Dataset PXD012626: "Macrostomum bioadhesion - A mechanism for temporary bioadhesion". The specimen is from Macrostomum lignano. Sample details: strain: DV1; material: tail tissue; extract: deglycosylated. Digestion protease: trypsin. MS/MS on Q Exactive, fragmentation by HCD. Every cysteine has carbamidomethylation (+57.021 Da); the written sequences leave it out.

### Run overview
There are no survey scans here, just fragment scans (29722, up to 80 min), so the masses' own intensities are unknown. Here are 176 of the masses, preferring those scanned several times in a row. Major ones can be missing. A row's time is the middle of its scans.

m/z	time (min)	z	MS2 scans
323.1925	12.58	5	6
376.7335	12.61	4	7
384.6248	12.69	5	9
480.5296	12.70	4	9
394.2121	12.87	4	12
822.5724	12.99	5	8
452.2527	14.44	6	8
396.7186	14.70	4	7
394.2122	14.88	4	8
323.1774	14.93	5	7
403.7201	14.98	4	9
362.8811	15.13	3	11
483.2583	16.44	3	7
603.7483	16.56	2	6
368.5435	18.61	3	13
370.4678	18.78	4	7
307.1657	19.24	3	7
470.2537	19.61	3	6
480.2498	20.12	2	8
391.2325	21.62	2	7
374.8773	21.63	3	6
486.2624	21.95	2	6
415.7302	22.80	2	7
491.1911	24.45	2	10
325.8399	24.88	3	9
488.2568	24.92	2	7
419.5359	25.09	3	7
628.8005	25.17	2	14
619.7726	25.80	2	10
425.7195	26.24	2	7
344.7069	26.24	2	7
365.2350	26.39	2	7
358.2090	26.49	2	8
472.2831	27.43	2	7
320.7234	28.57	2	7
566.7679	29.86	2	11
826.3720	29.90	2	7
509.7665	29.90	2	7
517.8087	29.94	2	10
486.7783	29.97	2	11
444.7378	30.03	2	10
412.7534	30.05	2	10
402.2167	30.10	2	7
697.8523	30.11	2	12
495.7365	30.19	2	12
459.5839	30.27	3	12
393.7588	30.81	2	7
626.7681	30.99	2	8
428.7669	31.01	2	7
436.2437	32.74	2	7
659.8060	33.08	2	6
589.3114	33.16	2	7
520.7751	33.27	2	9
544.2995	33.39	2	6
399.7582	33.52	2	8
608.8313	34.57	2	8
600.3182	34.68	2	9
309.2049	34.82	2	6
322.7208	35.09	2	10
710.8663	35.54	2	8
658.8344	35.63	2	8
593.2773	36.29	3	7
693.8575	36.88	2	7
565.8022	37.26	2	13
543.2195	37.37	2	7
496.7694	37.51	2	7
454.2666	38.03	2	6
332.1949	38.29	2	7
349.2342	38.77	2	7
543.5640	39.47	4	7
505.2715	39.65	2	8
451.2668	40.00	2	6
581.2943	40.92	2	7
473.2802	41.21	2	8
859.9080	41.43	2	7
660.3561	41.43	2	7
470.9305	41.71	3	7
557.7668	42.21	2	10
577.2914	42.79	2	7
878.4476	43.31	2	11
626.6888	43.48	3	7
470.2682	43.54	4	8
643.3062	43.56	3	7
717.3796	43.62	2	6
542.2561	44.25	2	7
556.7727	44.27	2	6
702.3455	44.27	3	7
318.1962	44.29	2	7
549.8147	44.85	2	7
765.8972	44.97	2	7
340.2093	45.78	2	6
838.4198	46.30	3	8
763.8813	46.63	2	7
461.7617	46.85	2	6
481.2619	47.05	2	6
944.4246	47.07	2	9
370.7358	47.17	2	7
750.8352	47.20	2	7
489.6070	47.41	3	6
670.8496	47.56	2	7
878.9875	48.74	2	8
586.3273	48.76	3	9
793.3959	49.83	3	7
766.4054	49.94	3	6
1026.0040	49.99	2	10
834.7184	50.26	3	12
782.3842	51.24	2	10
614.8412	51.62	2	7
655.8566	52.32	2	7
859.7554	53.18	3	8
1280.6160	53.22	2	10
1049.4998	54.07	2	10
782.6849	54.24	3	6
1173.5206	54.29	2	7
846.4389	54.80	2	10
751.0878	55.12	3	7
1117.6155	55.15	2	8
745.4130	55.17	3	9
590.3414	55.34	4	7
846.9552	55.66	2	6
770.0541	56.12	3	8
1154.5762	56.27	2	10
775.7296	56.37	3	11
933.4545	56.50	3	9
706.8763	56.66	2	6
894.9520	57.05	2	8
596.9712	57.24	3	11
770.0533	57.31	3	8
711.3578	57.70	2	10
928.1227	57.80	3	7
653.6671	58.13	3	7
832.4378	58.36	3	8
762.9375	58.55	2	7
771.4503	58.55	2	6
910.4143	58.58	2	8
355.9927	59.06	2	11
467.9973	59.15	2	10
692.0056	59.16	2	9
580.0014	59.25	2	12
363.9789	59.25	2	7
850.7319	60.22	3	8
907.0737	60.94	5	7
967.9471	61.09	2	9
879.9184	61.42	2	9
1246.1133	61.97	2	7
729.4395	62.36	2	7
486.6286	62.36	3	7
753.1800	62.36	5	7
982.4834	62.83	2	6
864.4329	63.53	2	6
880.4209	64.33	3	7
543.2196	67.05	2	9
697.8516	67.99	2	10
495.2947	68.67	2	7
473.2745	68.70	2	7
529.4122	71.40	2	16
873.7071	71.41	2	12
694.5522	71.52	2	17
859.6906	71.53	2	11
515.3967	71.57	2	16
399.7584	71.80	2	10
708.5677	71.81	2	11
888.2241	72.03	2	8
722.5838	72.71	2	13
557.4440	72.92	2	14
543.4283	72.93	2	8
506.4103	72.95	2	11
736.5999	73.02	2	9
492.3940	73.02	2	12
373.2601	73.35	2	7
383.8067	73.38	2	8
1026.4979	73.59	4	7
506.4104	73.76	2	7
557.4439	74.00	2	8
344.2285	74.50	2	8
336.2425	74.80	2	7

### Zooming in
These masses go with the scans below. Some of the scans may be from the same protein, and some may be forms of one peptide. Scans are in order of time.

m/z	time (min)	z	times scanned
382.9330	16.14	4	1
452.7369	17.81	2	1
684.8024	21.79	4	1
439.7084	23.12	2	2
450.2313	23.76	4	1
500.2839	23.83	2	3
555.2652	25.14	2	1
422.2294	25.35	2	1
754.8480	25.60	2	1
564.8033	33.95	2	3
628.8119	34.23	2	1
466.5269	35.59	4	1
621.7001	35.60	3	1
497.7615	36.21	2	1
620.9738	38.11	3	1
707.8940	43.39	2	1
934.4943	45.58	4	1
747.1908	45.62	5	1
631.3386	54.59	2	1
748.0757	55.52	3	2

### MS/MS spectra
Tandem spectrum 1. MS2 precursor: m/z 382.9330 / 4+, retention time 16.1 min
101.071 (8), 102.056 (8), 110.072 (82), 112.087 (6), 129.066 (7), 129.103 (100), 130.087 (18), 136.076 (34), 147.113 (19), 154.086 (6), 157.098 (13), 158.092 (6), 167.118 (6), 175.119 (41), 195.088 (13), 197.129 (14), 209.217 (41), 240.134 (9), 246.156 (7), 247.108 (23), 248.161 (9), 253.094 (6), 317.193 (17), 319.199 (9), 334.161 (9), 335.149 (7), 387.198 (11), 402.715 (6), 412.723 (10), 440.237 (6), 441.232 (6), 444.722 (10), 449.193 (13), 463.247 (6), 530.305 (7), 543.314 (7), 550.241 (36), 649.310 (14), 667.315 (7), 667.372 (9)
Peak assignments: 175.12 y1 +R | 335.15 y2 +C | 449.19 y3 +N | 550.24 y4 +T | 649.31 y5 +V | 158.09 y1-NH3 | 101.07 a1 | 110.07 H immonium | 112.09 R-NH3 immonium | 136.08 Y immonium
Suggested sequence: QYVGHSAHVTNCR
How sure: very likely, 90%
Protein: MFS domain-containing protein (A0A1I8G3T6)

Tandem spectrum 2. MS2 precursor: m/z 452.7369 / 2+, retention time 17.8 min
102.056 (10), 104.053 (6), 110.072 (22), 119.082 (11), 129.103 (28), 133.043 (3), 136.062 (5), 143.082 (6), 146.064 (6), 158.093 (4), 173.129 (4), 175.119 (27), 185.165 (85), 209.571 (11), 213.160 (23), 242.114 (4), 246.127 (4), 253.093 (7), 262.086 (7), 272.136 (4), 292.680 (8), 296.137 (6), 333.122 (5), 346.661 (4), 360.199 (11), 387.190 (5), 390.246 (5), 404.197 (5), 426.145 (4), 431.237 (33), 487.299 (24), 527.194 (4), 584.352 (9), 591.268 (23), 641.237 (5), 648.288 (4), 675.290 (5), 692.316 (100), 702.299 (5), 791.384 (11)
Peak assignments: 175.12 y1 +R | 360.20 y3 +AN | 431.24 y4 +A | 591.27 y5 +C | 296.14 y5²⁺ | 692.32 y6 +T | 346.66 y6²⁺ | 791.38 y7 +V | 213.16 b2 +LV | 158.09 y1-NH3 | 272.14 y2-NH3 | 675.29 y6-NH3 | 387.19 y7-H2O²⁺ | 185.17 a2 | 143.08 int AA | 262.09 int TC | 333.12 int TCA | 133.04 C(cam) immonium
Suggested sequence: LVTCAANR
How sure: near certain, 99%
Protein: acetyl-CoA C-acyltransferase (BOX15_Mlig020026g3, A0A267DFU4)

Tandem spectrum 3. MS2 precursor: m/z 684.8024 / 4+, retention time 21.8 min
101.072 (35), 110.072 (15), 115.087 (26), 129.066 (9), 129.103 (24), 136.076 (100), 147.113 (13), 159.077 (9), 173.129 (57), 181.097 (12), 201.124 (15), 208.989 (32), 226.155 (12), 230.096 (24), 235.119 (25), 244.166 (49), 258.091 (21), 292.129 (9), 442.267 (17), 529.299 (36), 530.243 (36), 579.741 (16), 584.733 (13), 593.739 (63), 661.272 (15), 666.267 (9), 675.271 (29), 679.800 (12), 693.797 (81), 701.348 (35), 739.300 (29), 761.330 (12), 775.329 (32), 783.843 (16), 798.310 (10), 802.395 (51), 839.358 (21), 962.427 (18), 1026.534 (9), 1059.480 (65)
Peak assignments: 147.11 y1 +K | 244.17 y2 +P | 442.27 y4 +PT | 529.30 y5 +S | 701.35 y7 +GD | 802.40 y8 +T | 962.43 y9 +C | 1059.48 y10 +P | 530.24 y10²⁺ | 201.12 b2 +SL | 693.80 b12²⁺ | 775.33 b13²⁺ +Y | 839.36 b14²⁺ +Q | 129.10 y1-H2O | 226.16 y2-H2O | 173.13 a2 | 159.08 int TG | 230.10 int PC-CO | 235.12 int PH | 258.09 int PC | 292.13 int YQ | 798.31 int PHCEHH | 101.07 Q immonium | 110.07 H immonium | 136.08 Y immonium
Suggested sequence: SLPHCEHHTTGEYQPCTGDSPTPK
How sure: very likely, 90%
Protein: Cathepsin B-like cysteine proteinase (BOX15_Mlig003307g1, A0A267ED62)

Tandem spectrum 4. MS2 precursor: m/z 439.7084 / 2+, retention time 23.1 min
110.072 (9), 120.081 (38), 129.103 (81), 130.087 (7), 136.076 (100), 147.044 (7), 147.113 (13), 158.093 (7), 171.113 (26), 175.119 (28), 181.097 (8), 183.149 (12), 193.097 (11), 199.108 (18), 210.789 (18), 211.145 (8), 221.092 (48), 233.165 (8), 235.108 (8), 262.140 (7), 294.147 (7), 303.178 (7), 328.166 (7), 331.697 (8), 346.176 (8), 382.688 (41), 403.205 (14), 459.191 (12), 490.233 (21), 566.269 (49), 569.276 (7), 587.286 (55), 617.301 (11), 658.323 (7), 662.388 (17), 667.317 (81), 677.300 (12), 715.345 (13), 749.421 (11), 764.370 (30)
Peak assignments: 147.11 y1 +K | 262.14 y2 +D | 490.23 y4 +PM | 587.29 y5 +P | 294.15 y5²⁺ | 658.32 y6 +A | 715.35 y7 +G | 221.09 b2 +YG | 129.10 y1-H2O | 130.09 y1-NH3 | 569.28 y5-H2O | 193.10 a2 | 136.08 Y immonium
Suggested sequence: YGAPPMDK
How sure: near certain, 99%
Protein: acetyl-CoA C-acyltransferase (BOX15_Mlig020026g3, A0A267DFU4)

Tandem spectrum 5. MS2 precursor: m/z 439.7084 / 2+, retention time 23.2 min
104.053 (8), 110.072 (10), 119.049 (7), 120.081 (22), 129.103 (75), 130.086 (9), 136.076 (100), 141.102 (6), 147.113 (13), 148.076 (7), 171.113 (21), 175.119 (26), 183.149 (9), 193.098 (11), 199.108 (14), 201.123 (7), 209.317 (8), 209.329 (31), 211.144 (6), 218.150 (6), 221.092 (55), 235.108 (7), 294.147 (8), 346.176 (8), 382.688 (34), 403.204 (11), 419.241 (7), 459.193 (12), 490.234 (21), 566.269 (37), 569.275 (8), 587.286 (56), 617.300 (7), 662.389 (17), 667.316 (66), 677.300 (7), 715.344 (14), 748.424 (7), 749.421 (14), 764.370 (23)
The same precursor as scan 4 and at about the same time. Shared peaks include that scan's b2, y1, y4, y5, y5²⁺ and y7.
Peak assignments: 147.11 y1 +K | 490.23 y4 +PMD | 587.29 y5 +P | 294.15 y5²⁺ | 715.34 y7 +GA | 221.09 b2 +YG | 129.10 y1-H2O | 130.09 y1-NH3 | 569.28 y5-H2O | 193.10 a2 | 104.05 M immonium | 136.08 Y immonium
Suggested sequence: YGAPPMDK
How sure: near certain, 99%
Protein: acetyl-CoA C-acyltransferase (BOX15_Mlig020026g3, A0A267DFU4)

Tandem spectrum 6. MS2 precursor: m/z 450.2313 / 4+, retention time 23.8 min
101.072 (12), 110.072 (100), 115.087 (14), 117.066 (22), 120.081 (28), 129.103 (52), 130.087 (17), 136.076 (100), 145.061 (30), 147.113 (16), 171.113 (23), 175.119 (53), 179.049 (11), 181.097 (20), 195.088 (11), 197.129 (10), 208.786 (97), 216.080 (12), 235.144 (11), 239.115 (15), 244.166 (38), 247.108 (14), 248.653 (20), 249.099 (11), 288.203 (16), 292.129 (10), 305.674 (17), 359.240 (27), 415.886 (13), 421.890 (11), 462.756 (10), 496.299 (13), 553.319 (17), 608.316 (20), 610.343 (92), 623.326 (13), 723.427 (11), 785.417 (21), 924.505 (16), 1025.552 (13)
Peak assignments: 175.12 y1 +R | 288.20 y2 +I | 359.24 y3 +A | 496.30 y4 +H | 248.65 y4²⁺ | 553.32 y5 +G | 610.34 y6 +G | 305.67 y6²⁺ | 723.43 y7 +L | 924.51 y10 +GGS | 462.76 y10²⁺ | 1025.55 y11 +T | 421.89 y13³⁺ +HT | 145.06 b2 +SG | 623.33 y13-H2O²⁺ | 117.07 a2 | 171.11 int LG | 195.09 int GH | 239.12 int HT | 292.13 int YQ | 101.07 Q immonium | 110.07 H immonium | 136.08 Y immonium
Suggested sequence: SGVYQHTTGGSLGGHAIR
How sure: near certain, 99%
Protein: Cathepsin B-like cysteine proteinase (BOX15_Mlig003307g1, A0A267ED62)

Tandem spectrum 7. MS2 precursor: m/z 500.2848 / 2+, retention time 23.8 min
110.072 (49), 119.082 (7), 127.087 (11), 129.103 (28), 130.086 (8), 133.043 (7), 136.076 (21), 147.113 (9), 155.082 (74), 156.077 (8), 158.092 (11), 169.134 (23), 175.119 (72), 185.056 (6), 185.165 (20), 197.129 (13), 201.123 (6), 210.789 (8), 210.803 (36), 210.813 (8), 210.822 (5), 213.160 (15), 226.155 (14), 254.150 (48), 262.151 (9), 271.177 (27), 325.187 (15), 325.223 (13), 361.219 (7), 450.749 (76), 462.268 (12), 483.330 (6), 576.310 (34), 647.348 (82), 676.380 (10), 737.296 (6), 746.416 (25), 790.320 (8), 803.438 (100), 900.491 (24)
Peak assignments: 175.12 y1 +R | 262.15 y2 +S | 361.22 y3 +V | 462.27 y4 +T | 576.31 y5 +N | 647.35 y6 +A | 746.42 y7 +V | 803.44 y8 +G | 900.49 y9 +P | 450.75 y9²⁺ | 197.13 b2 +VP | 254.15 b3 +G | 158.09 y1-NH3 | 169.13 a2 | 226.16 a3 | 127.09 int PG-CO | 155.08 int PG | 201.12 int TV | 325.19 int PGVA
Suggested sequence: VPGVANTVSR
How sure: near certain, 99%
Protein: acetyl-CoA C-acyltransferase (BOX15_Mlig020026g3, A0A267DFU4)

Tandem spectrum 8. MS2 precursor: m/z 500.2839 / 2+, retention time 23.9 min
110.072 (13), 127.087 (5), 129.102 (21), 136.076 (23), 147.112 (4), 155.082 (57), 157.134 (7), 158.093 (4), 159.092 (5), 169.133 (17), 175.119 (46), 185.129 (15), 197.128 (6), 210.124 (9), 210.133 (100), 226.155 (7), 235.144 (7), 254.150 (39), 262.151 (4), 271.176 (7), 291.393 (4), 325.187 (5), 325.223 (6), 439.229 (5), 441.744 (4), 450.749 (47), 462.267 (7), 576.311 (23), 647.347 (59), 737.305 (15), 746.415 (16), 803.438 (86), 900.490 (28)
Same precursor as scan 7 and at about the same time. The peaks in common include scan 7's y2, y4, y5, y6, y7, y8, y9 and y9²⁺.
Peak assignments: 175.12 y1 +R | 262.15 y2 +S | 462.27 y4 +TV | 576.31 y5 +N | 647.35 y6 +A | 746.42 y7 +V | 803.44 y8 +G | 900.49 y9 +P | 450.75 y9²⁺ | 197.13 b2 +VP | 254.15 b3 +G | 158.09 y1-NH3 | 441.74 y9-H2O²⁺ | 169.13 a2 | 226.16 a3 | 127.09 int PG-CO | 155.08 int PG | 325.19 int PGVA | 439.23 int PGVAN
Suggested sequence: VPGVANTVSR
How sure: near certain, 99%
Protein: acetyl-CoA C-acyltransferase (BOX15_Mlig020026g3, A0A267DFU4)

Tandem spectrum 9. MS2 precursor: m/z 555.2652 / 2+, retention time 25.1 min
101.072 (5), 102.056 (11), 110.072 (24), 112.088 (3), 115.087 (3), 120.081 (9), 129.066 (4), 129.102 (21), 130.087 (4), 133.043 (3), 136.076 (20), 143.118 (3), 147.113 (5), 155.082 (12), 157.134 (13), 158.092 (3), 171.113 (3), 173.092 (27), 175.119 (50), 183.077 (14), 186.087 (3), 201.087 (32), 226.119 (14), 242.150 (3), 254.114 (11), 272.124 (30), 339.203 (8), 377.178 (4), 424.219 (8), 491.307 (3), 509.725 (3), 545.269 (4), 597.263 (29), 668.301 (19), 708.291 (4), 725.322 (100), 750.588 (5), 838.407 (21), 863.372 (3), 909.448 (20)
Peak assignments: 175.12 y1 +R | 377.18 y3 +SD | 597.26 y5 +GY | 668.30 y6 +A | 725.32 y7 +G | 838.41 y8 +L | 909.45 y9 +A | 201.09 b2 +EA | 272.12 b3 +A | 158.09 y1-NH3 | 708.29 y7-NH3 | 183.08 b2-H2O | 254.11 b3-H2O | 424.22 b5-H2O | 102.06 a1 | 173.09 a2 | 101.07 int GA-CO | 129.07 int GA | 143.12 int LG-CO | 171.11 int LG | 186.09 int GAG | 242.15 int ALG | 112.09 R-NH3 immonium | 136.08 Y immonium
Suggested sequence: EAALGAGYSDR
How sure: near certain, 99%
Protein: acetyl-CoA C-acyltransferase (BOX15_Mlig020026g3, A0A267DFU4)

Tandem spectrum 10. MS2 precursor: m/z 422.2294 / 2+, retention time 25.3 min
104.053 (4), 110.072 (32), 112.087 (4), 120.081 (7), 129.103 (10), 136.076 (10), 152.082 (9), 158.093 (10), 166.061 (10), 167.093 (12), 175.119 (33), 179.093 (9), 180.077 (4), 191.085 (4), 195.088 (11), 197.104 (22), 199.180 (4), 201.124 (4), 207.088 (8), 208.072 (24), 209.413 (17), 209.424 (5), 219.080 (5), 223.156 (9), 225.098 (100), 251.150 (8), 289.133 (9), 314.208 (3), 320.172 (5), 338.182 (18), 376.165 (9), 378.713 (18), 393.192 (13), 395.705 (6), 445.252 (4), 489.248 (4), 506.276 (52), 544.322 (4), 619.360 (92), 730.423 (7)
Peak assignments: 175.12 y1 +R | 393.19 y3 +SM | 506.28 y4 +L | 619.36 y5 +L | 378.71 y6²⁺ +H | 225.10 b2 +SH | 338.18 b3 +L | 158.09 y1-NH3 | 289.13 y2-NH3 | 376.17 y3-NH3 | 489.25 y4-NH3 | 207.09 b2-H2O | 320.17 b3-H2O | 197.10 a2 | 191.09 int SM-CO | 201.12 int LS | 219.08 int SM | 223.16 int HL-CO | 251.15 int HL | 314.21 int LLS | 445.25 int LLSM | 104.05 M immonium | 110.07 H immonium | 112.09 R-NH3 immonium
Suggested sequence: SHLLSMR
How sure: near certain, 99%
Protein: acetyl-CoA C-acyltransferase (BOX15_Mlig020026g3, A0A267DFU4)

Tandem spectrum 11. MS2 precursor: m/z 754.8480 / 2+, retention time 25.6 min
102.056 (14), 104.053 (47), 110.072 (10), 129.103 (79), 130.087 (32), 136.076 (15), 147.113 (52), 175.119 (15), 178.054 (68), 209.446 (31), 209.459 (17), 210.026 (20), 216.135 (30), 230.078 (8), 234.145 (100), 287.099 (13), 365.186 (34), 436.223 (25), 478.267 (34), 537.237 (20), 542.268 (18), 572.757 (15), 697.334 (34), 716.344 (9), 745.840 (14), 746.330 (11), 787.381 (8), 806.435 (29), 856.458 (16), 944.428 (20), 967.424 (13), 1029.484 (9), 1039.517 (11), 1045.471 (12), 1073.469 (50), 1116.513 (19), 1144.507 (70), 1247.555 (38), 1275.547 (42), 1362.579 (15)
Peak assignments: 147.11 y1 +K | 234.15 y2 +S | 365.19 y3 +M | 436.22 y4 +A | 967.42 y9 | 697.33 y13²⁺ | 230.08 b2 +DN | 287.10 b3 +G | 542.27 b5 +VR | 944.43 b9 | 1073.47 b10 +E | 537.24 b10²⁺ | 1144.51 b11 +A | 572.76 b11²⁺ | 1275.55 b12 +M | 1362.58 b13 +S | 129.10 y1-H2O | 130.09 y1-NH3 | 216.14 y2-H2O | 1045.47 a10 | 1116.51 a11 | 1247.56 a12 | 745.84 precursor-H2O²⁺ | 746.33 precursor-NH3²⁺ | 102.06 E immonium | 104.05 M immonium
Suggested sequence: DNGVRPSSMEAMSK
How sure: near certain, 99%
Protein: acetyl-CoA C-acyltransferase (BOX15_Mlig020026g3, A0A267DFU4)

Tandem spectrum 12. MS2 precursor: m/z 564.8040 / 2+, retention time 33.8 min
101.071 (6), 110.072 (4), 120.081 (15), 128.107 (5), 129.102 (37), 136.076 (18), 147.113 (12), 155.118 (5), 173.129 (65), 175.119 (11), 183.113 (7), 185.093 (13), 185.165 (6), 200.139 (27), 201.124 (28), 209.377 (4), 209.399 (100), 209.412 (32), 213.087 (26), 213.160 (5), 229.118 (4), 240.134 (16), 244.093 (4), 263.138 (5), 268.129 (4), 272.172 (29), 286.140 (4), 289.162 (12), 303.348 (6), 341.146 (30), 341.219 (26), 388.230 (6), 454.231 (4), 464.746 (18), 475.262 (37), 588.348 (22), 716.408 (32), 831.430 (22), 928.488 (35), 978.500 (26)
Peak assignments: 175.12 y1 +R | 289.16 y3 +GG | 388.23 y4 +V | 475.26 y5 +S | 588.35 y6 +L | 716.41 y7 +Q | 831.43 y8 +D | 928.49 y9 +P | 464.75 y9²⁺ | 201.12 b2 +SL | 183.11 b2-H2O | 173.13 a2 | 341.15 int PDQ | 454.23 int LPDQ | 101.07 Q immonium
Suggested sequence: SLPDQLSVGGR
How sure: near certain, 99%
Protein: acetyl-CoA C-acyltransferase (BOX15_Mlig020026g3, A0A267DFU4)

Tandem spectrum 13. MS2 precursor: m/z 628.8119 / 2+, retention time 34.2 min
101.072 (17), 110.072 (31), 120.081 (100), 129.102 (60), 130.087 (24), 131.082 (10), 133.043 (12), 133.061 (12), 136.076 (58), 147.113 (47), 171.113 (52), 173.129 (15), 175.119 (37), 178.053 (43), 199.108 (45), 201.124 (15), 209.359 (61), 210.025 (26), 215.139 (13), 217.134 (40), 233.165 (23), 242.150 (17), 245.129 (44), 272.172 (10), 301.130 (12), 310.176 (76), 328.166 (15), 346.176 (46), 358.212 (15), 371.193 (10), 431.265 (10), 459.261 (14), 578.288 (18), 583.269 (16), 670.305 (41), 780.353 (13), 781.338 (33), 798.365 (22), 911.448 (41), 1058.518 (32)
Peak assignments: 147.11 y1 +K | 310.18 y2 +Y | 583.27 y5 +GTD | 670.31 y6 +S | 798.37 y7 +Q | 911.45 y8 +L | 1058.52 y9 +F | 578.29 y10²⁺ +P | 199.11 b2 +TP | 346.18 b3 +F | 459.26 b4 +L | 129.10 y1-H2O | 130.09 y1-NH3 | 780.35 y7-H2O | 781.34 y7-NH3 | 328.17 b3-H2O | 171.11 a2 | 431.27 a4 | 217.13 int PF-CO | 242.15 int LQ | 245.13 int PF | 358.21 int PFL | 101.07 Q immonium | 120.08 F immonium | 136.08 Y immonium
Suggested sequence: TPFLQSGTDYK
How sure: near certain, 99%
Protein: acetyl-CoA C-acyltransferase (BOX15_Mlig020026g3, A0A267DFU4)

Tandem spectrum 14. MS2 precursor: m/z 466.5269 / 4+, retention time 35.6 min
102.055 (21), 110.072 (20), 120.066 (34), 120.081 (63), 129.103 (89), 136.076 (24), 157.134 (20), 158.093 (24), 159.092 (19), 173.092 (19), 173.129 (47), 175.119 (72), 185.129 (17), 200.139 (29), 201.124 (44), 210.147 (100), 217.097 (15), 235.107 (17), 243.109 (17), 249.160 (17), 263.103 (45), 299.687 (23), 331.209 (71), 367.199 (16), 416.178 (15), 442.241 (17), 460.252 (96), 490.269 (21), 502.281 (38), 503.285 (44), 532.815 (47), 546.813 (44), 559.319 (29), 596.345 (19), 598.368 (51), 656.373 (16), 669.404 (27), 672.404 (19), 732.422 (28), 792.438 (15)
Peak assignments: 175.12 y1 +R | 331.21 y3 +GV | 460.25 y4 +E | 559.32 y5 +V | 672.40 y6 +L | 732.42 y13²⁺ | 201.12 b2 +SL | 249.16 b5²⁺ +AKP | 490.27 b9²⁺ | 546.81 b10²⁺ +I | 596.35 b11²⁺ +V | 158.09 y1-NH3 | 442.24 y4-H2O | 173.13 a2 | 102.06 E immonium
Suggested sequence: SLAKPDRPNIVLVEGVR
How sure: near certain, 99%
Protein: acetyl-CoA C-acyltransferase (BOX15_Mlig020026g3, A0A267DFU4)

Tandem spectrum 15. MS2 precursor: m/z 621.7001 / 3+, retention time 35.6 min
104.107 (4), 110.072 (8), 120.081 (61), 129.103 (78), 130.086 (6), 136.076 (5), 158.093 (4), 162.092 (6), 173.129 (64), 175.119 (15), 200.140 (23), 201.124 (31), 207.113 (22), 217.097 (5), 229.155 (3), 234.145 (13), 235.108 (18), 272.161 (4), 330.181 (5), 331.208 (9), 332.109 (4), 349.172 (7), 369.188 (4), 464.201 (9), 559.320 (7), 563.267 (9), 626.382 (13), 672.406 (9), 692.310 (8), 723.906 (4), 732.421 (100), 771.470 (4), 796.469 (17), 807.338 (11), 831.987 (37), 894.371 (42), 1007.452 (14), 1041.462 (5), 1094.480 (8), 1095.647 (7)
Same neutral mass as scan 14, at another charge and at about the same time. Recurring here: that scan's b2, y1, y3, y5, y6 and y13²⁺.
Peak assignments: 175.12 y1 +R | 331.21 y3 +GV | 559.32 y5 +VE | 672.41 y6 +L | 771.47 y7 +V | 1095.65 y10 +PNI | 626.38 y11²⁺ +R | 732.42 y13²⁺ +PD | 796.47 y14²⁺ +K | 831.99 y15²⁺ +A | 201.12 b2 +SL | 272.16 b3 +A | 158.09 y1-NH3 | 723.91 y13-NH3²⁺ | 173.13 a2 | 200.14 int AK | 369.19 int PDR
Suggested sequence: SLAKPDRPNIVLVEGVR
How sure: near certain, 99%
Protein: acetyl-CoA C-acyltransferase (BOX15_Mlig020026g3, A0A267DFU4)

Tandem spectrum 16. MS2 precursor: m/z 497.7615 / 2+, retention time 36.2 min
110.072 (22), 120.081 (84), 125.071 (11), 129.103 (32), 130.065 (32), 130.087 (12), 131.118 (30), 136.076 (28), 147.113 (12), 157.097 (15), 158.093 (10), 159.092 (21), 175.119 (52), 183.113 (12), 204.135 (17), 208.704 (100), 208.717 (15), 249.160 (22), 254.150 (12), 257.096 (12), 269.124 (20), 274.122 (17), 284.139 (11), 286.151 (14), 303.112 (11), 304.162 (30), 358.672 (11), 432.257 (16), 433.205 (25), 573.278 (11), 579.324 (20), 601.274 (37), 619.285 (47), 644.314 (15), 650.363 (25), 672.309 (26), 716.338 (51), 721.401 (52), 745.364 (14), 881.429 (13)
Peak assignments: 175.12 y1 +R | 432.26 y4 +GIS | 579.32 y5 +F | 650.36 y6 +A | 721.40 y7 +A | 881.43 y8 +C | 274.12 b2 +LC | 158.09 y1-NH3 | 303.11 int CAA | 120.08 F immonium
Suggested sequence: LCAAFGISR
How sure: near certain, 99%
Protein: acetyl-CoA C-acyltransferase (BOX15_Mlig020026g3, A0A267DFU4)

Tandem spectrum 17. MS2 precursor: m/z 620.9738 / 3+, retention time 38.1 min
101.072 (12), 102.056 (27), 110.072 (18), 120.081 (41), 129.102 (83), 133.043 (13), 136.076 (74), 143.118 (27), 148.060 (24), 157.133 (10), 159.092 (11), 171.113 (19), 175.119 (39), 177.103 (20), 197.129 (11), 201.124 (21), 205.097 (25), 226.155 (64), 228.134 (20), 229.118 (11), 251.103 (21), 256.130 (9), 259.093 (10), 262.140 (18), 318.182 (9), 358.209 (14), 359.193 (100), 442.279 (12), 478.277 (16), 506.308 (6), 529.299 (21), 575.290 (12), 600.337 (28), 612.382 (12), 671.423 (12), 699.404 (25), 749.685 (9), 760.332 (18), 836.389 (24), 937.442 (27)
Peak assignments: 262.14 y2 +KD | 359.19 y3 +P | 529.30 y5 +GL | 600.34 y6 +A | 699.40 y7 +V | 760.33 b7 | 228.13 int VAG | 102.06 E immonium | 133.04 C(cam) immonium
Suggested sequence: GKDECGIESSVVAGLPKD
How sure: very likely, 90%
Protein: Cathepsin B-like cysteine proteinase (BOX15_Mlig003307g1, A0A267ED62)

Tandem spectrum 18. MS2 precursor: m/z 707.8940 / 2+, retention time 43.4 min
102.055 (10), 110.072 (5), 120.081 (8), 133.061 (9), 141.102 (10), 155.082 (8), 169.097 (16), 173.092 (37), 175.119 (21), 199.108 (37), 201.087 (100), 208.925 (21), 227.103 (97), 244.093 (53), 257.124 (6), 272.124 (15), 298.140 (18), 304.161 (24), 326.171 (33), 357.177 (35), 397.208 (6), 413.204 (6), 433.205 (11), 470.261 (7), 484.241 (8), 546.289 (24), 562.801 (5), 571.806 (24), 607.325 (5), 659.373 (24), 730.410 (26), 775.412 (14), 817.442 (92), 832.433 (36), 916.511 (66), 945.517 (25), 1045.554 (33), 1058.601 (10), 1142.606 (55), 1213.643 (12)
Peak assignments: 175.12 y1 +R | 607.33 y5 | 775.41 y7 +PA | 832.43 y8 +G | 945.52 y9 +L | 1058.60 y10 +L | 244.09 b2 +DQ | 357.18 b3 +L | 470.26 b4 +L
Suggested sequence: DQLLLGPAYATPR
How sure: very likely, 90%
Protein: acetyl-CoA C-acyltransferase (BOX15_Mlig020026g3, A0A267DFU4)
Likely co-fragmented peptide: AEAPEVSAILEER (2+, m/z 707.37): 201.09 b2 | 272.12 b3 | 304.16 y2 | 433.21 y3 | 546.29 y4 | 659.37 y5 | 730.41 y6 | 817.44 y7 | 916.51 y8 | 1045.55 y9 | 1142.61 y10 | 1213.64 y11

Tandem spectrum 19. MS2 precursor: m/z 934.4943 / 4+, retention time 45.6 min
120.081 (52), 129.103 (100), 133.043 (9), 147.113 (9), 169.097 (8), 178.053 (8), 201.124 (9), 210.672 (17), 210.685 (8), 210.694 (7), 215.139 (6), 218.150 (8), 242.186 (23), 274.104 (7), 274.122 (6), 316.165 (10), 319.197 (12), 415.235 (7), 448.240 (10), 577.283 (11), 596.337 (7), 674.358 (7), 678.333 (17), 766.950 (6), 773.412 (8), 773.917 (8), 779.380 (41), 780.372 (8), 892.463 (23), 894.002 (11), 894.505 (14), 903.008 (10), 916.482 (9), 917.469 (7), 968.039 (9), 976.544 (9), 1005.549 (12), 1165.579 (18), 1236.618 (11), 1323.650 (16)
Peak assignments: 147.11 y1 +K | 218.15 y2 +A | 319.20 y3 +T | 448.24 y4 +E | 577.28 y5 +E | 678.33 y6 +T | 779.38 y7 +T | 892.46 y8 +L | 1005.55 y9 +L | 1165.58 y10 +C | 1236.62 y11 +A | 1323.65 y12 +S | 242.19 b2 +LK | 766.95 b15²⁺ | 903.01 b18²⁺ +NAS | 976.54 b19²⁺ +F | 129.10 y1-H2O | 201.12 y2-NH3 | 894.00 b18-H2O²⁺ | 169.10 int PA | 215.14 int TI | 274.10 int TDG | 274.12 int CL | 316.17 int PAF | 415.24 int PAFV | 120.08 F immonium | 133.04 C(cam) immonium | 894.51 b18-H2O²⁺ 13C
Suggested sequence: LKPAFVKPHGTITAANASFLTDGASACLLTTEETAK selected as M+3
How sure: very likely, 90%
Protein: acetyl-CoA C-acyltransferase (BOX15_Mlig020026g3, A0A267DFU4)

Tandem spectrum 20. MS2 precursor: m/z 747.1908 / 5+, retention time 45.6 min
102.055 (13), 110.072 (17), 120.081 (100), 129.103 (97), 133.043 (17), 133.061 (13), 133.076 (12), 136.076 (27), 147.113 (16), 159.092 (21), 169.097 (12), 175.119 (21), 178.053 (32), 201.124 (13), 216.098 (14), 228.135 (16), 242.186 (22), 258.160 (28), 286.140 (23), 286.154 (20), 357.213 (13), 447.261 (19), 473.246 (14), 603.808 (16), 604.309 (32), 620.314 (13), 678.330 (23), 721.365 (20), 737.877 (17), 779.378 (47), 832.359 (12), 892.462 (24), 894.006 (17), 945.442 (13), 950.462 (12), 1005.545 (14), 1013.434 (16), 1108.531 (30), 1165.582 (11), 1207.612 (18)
Peak assignments: 147.11 y1 +K | 678.33 y6 | 779.38 y7 +T | 892.46 y8 +L | 1005.55 y9 +L | 1165.58 y10 +C | 242.19 b2 +LK | 129.10 y1-H2O | 201.12 y2-NH3 | 894.01 b18-H2O²⁺ | 216.10 int GAS | 357.21 int ITAA | 102.06 E immonium | 110.07 H immonium | 120.08 F immonium | 133.04 C(cam) immonium
Suggested sequence: LKPAFVKPHGTITAANASFLTDGASACLLTTEETAK
How sure: toss-up, 60%
Competing matches: none of these (toss-up, 40%)
Protein: acetyl-CoA C-acyltransferase (BOX15_Mlig020026g3, A0A267DFU4), if the peptide is right

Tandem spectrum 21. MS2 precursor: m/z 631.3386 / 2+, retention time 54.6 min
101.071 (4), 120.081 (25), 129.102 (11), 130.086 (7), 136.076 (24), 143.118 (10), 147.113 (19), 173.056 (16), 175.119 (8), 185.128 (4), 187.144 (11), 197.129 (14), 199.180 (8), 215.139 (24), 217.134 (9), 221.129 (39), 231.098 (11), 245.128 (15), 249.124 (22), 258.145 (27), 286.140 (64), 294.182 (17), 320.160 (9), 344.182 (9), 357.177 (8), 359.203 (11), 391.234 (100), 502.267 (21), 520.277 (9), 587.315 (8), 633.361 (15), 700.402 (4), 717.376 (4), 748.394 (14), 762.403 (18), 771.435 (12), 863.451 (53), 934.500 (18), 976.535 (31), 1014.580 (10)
Peak assignments: 147.11 y1 +K | 294.18 y2 +F | 391.23 y3 +P | 520.28 y4 +E | 633.36 y5 +I | 762.40 y6 +E | 863.45 y7 +T | 976.54 y8 +L | 173.06 b2 +DG | 286.14 b3 +L | 129.10 y1-H2O | 130.09 y1-NH3 | 502.27 y4-H2O | 258.15 a3 | 187.14 int LT-CO | 197.13 int LT-H2O | 215.14 int LT | 217.13 int PF-CO | 231.10 int TE | 245.13 int PF | 344.18 int LTE | 120.08 F immonium
Suggested sequence: DGLLTEIEPFK
How sure: near certain, 99%
Protein: acetyl-CoA C-acyltransferase (BOX15_Mlig020026g3, A0A267DFU4)

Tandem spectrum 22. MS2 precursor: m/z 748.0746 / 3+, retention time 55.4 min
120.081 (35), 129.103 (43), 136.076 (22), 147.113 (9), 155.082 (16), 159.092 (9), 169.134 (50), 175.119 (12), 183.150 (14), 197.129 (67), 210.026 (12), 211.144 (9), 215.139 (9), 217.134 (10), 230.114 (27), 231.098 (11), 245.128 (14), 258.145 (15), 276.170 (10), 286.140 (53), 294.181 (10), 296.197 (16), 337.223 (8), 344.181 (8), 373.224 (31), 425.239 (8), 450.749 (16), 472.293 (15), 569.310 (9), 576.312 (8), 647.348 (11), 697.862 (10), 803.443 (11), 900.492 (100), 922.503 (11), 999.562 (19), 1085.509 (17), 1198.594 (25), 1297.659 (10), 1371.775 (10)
Compared with scan 7, this peptide measures about 1242.65 Da heavier. The peaks in common include scan 7's y1, y5, y6, y8, y9 and y9²⁺.
Peak assignments: 175.12 y1 +R | 576.31 y5 | 647.35 y6 +A | 803.44 y8 +GV | 900.49 y9 +P | 450.75 y9²⁺ | 999.56 y10 +V | 1371.78 y13 +PFK | 922.50 y17²⁺ | 286.14 b3 +DGL | 245.13 y2-NH3 | 258.15 a3 | 344.18 int LTE | 373.22 int PFK | 472.29 int PFKV | 120.08 F immonium
Suggested sequence: DGLLTEIEPFKVPGVANTVSR
How sure: very likely, 90%
Protein: acetyl-CoA C-acyltransferase (BOX15_Mlig020026g3, A0A267DFU4)
Likely co-fragmented peptide: VPVIDCLQAGFFK (2+, m/z 747.40): 147.11 y1 | 197.13 b2 | 294.18 y2 | 296.20 b3 | 569.31 y5 | 1085.51 y9 | 1198.59 y10 | 1297.66 y11

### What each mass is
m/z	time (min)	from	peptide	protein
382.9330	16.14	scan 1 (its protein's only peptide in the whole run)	QYVGHSAHVTNCR	MFS domain-containing protein (A0A1I8G3T6) (rests on one peptide)
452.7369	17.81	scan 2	LVTCAANR	acetyl-CoA C-acyltransferase (A0A267DFU4)
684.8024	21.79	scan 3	SLPHCEHHTTGEYQPCTGDSPTPK	Cathepsin B-like cysteine proteinase (A0A267ED62)
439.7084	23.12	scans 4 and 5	YGAPPMDK	acetyl-CoA C-acyltransferase (A0A267DFU4)
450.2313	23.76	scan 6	SGVYQHTTGGSLGGHAIR	Cathepsin B-like cysteine proteinase (A0A267ED62)
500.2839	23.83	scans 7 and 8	VPGVANTVSR	acetyl-CoA C-acyltransferase (A0A267DFU4)
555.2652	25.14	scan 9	EAALGAGYSDR	acetyl-CoA C-acyltransferase (A0A267DFU4)
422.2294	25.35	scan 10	SHLLSMR	acetyl-CoA C-acyltransferase (A0A267DFU4)
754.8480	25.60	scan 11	DNGVRPSSMEAMSK	acetyl-CoA C-acyltransferase (A0A267DFU4)
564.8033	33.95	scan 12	SLPDQLSVGGR	acetyl-CoA C-acyltransferase (A0A267DFU4)
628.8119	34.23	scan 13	TPFLQSGTDYK	acetyl-CoA C-acyltransferase (A0A267DFU4)
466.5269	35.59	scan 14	SLAKPDRPNIVLVEGVR	acetyl-CoA C-acyltransferase (A0A267DFU4)
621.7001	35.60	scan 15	SLAKPDRPNIVLVEGVR	acetyl-CoA C-acyltransferase (A0A267DFU4)
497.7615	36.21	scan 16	LCAAFGISR	acetyl-CoA C-acyltransferase (A0A267DFU4)
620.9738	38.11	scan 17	GKDECGIESSVVAGLPKD	Cathepsin B-like cysteine proteinase (A0A267ED62)
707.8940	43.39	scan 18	DQLLLGPAYATPR	acetyl-CoA C-acyltransferase (A0A267DFU4)
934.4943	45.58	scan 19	LKPAFVKPHGTITAANASFLTDGASACLLTTEETAK selected as M+3	acetyl-CoA C-acyltransferase (A0A267DFU4)
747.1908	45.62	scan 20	LKPAFVKPHGTITAANASFLTDGASACLLTTEETAK (uncertain)	acetyl-CoA C-acyltransferase (A0A267DFU4), if the peptide is right
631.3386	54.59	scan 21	DGLLTEIEPFK	acetyl-CoA C-acyltransferase (A0A267DFU4)
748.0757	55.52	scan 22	DGLLTEIEPFKVPGVANTVSR	acetyl-CoA C-acyltransferase (A0A267DFU4)

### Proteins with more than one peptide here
- Scans 2, 4, 5, 7, 8, 9, 10, 11, 12, 13, 14, 15, 16, 18, 19, 21 and 22: 14 peptides of acetyl-CoA C-acyltransferase (BOX15_Mlig020026g3, A0A267DFU4). These scans cover residues 46-73, 119-129, 182-188, 192-202, 232-240, 260-330, 352-364, 413-420 and 441-448 of its 478 residues. Scan 20 may belong here too.
- Scans 3, 6 and 17: 3 peptides of Cathepsin B-like cysteine proteinase (BOX15_Mlig003307g1, A0A267ED62). These scans cover residues 216-239, 297-314 and 348-365 of its 365 residues.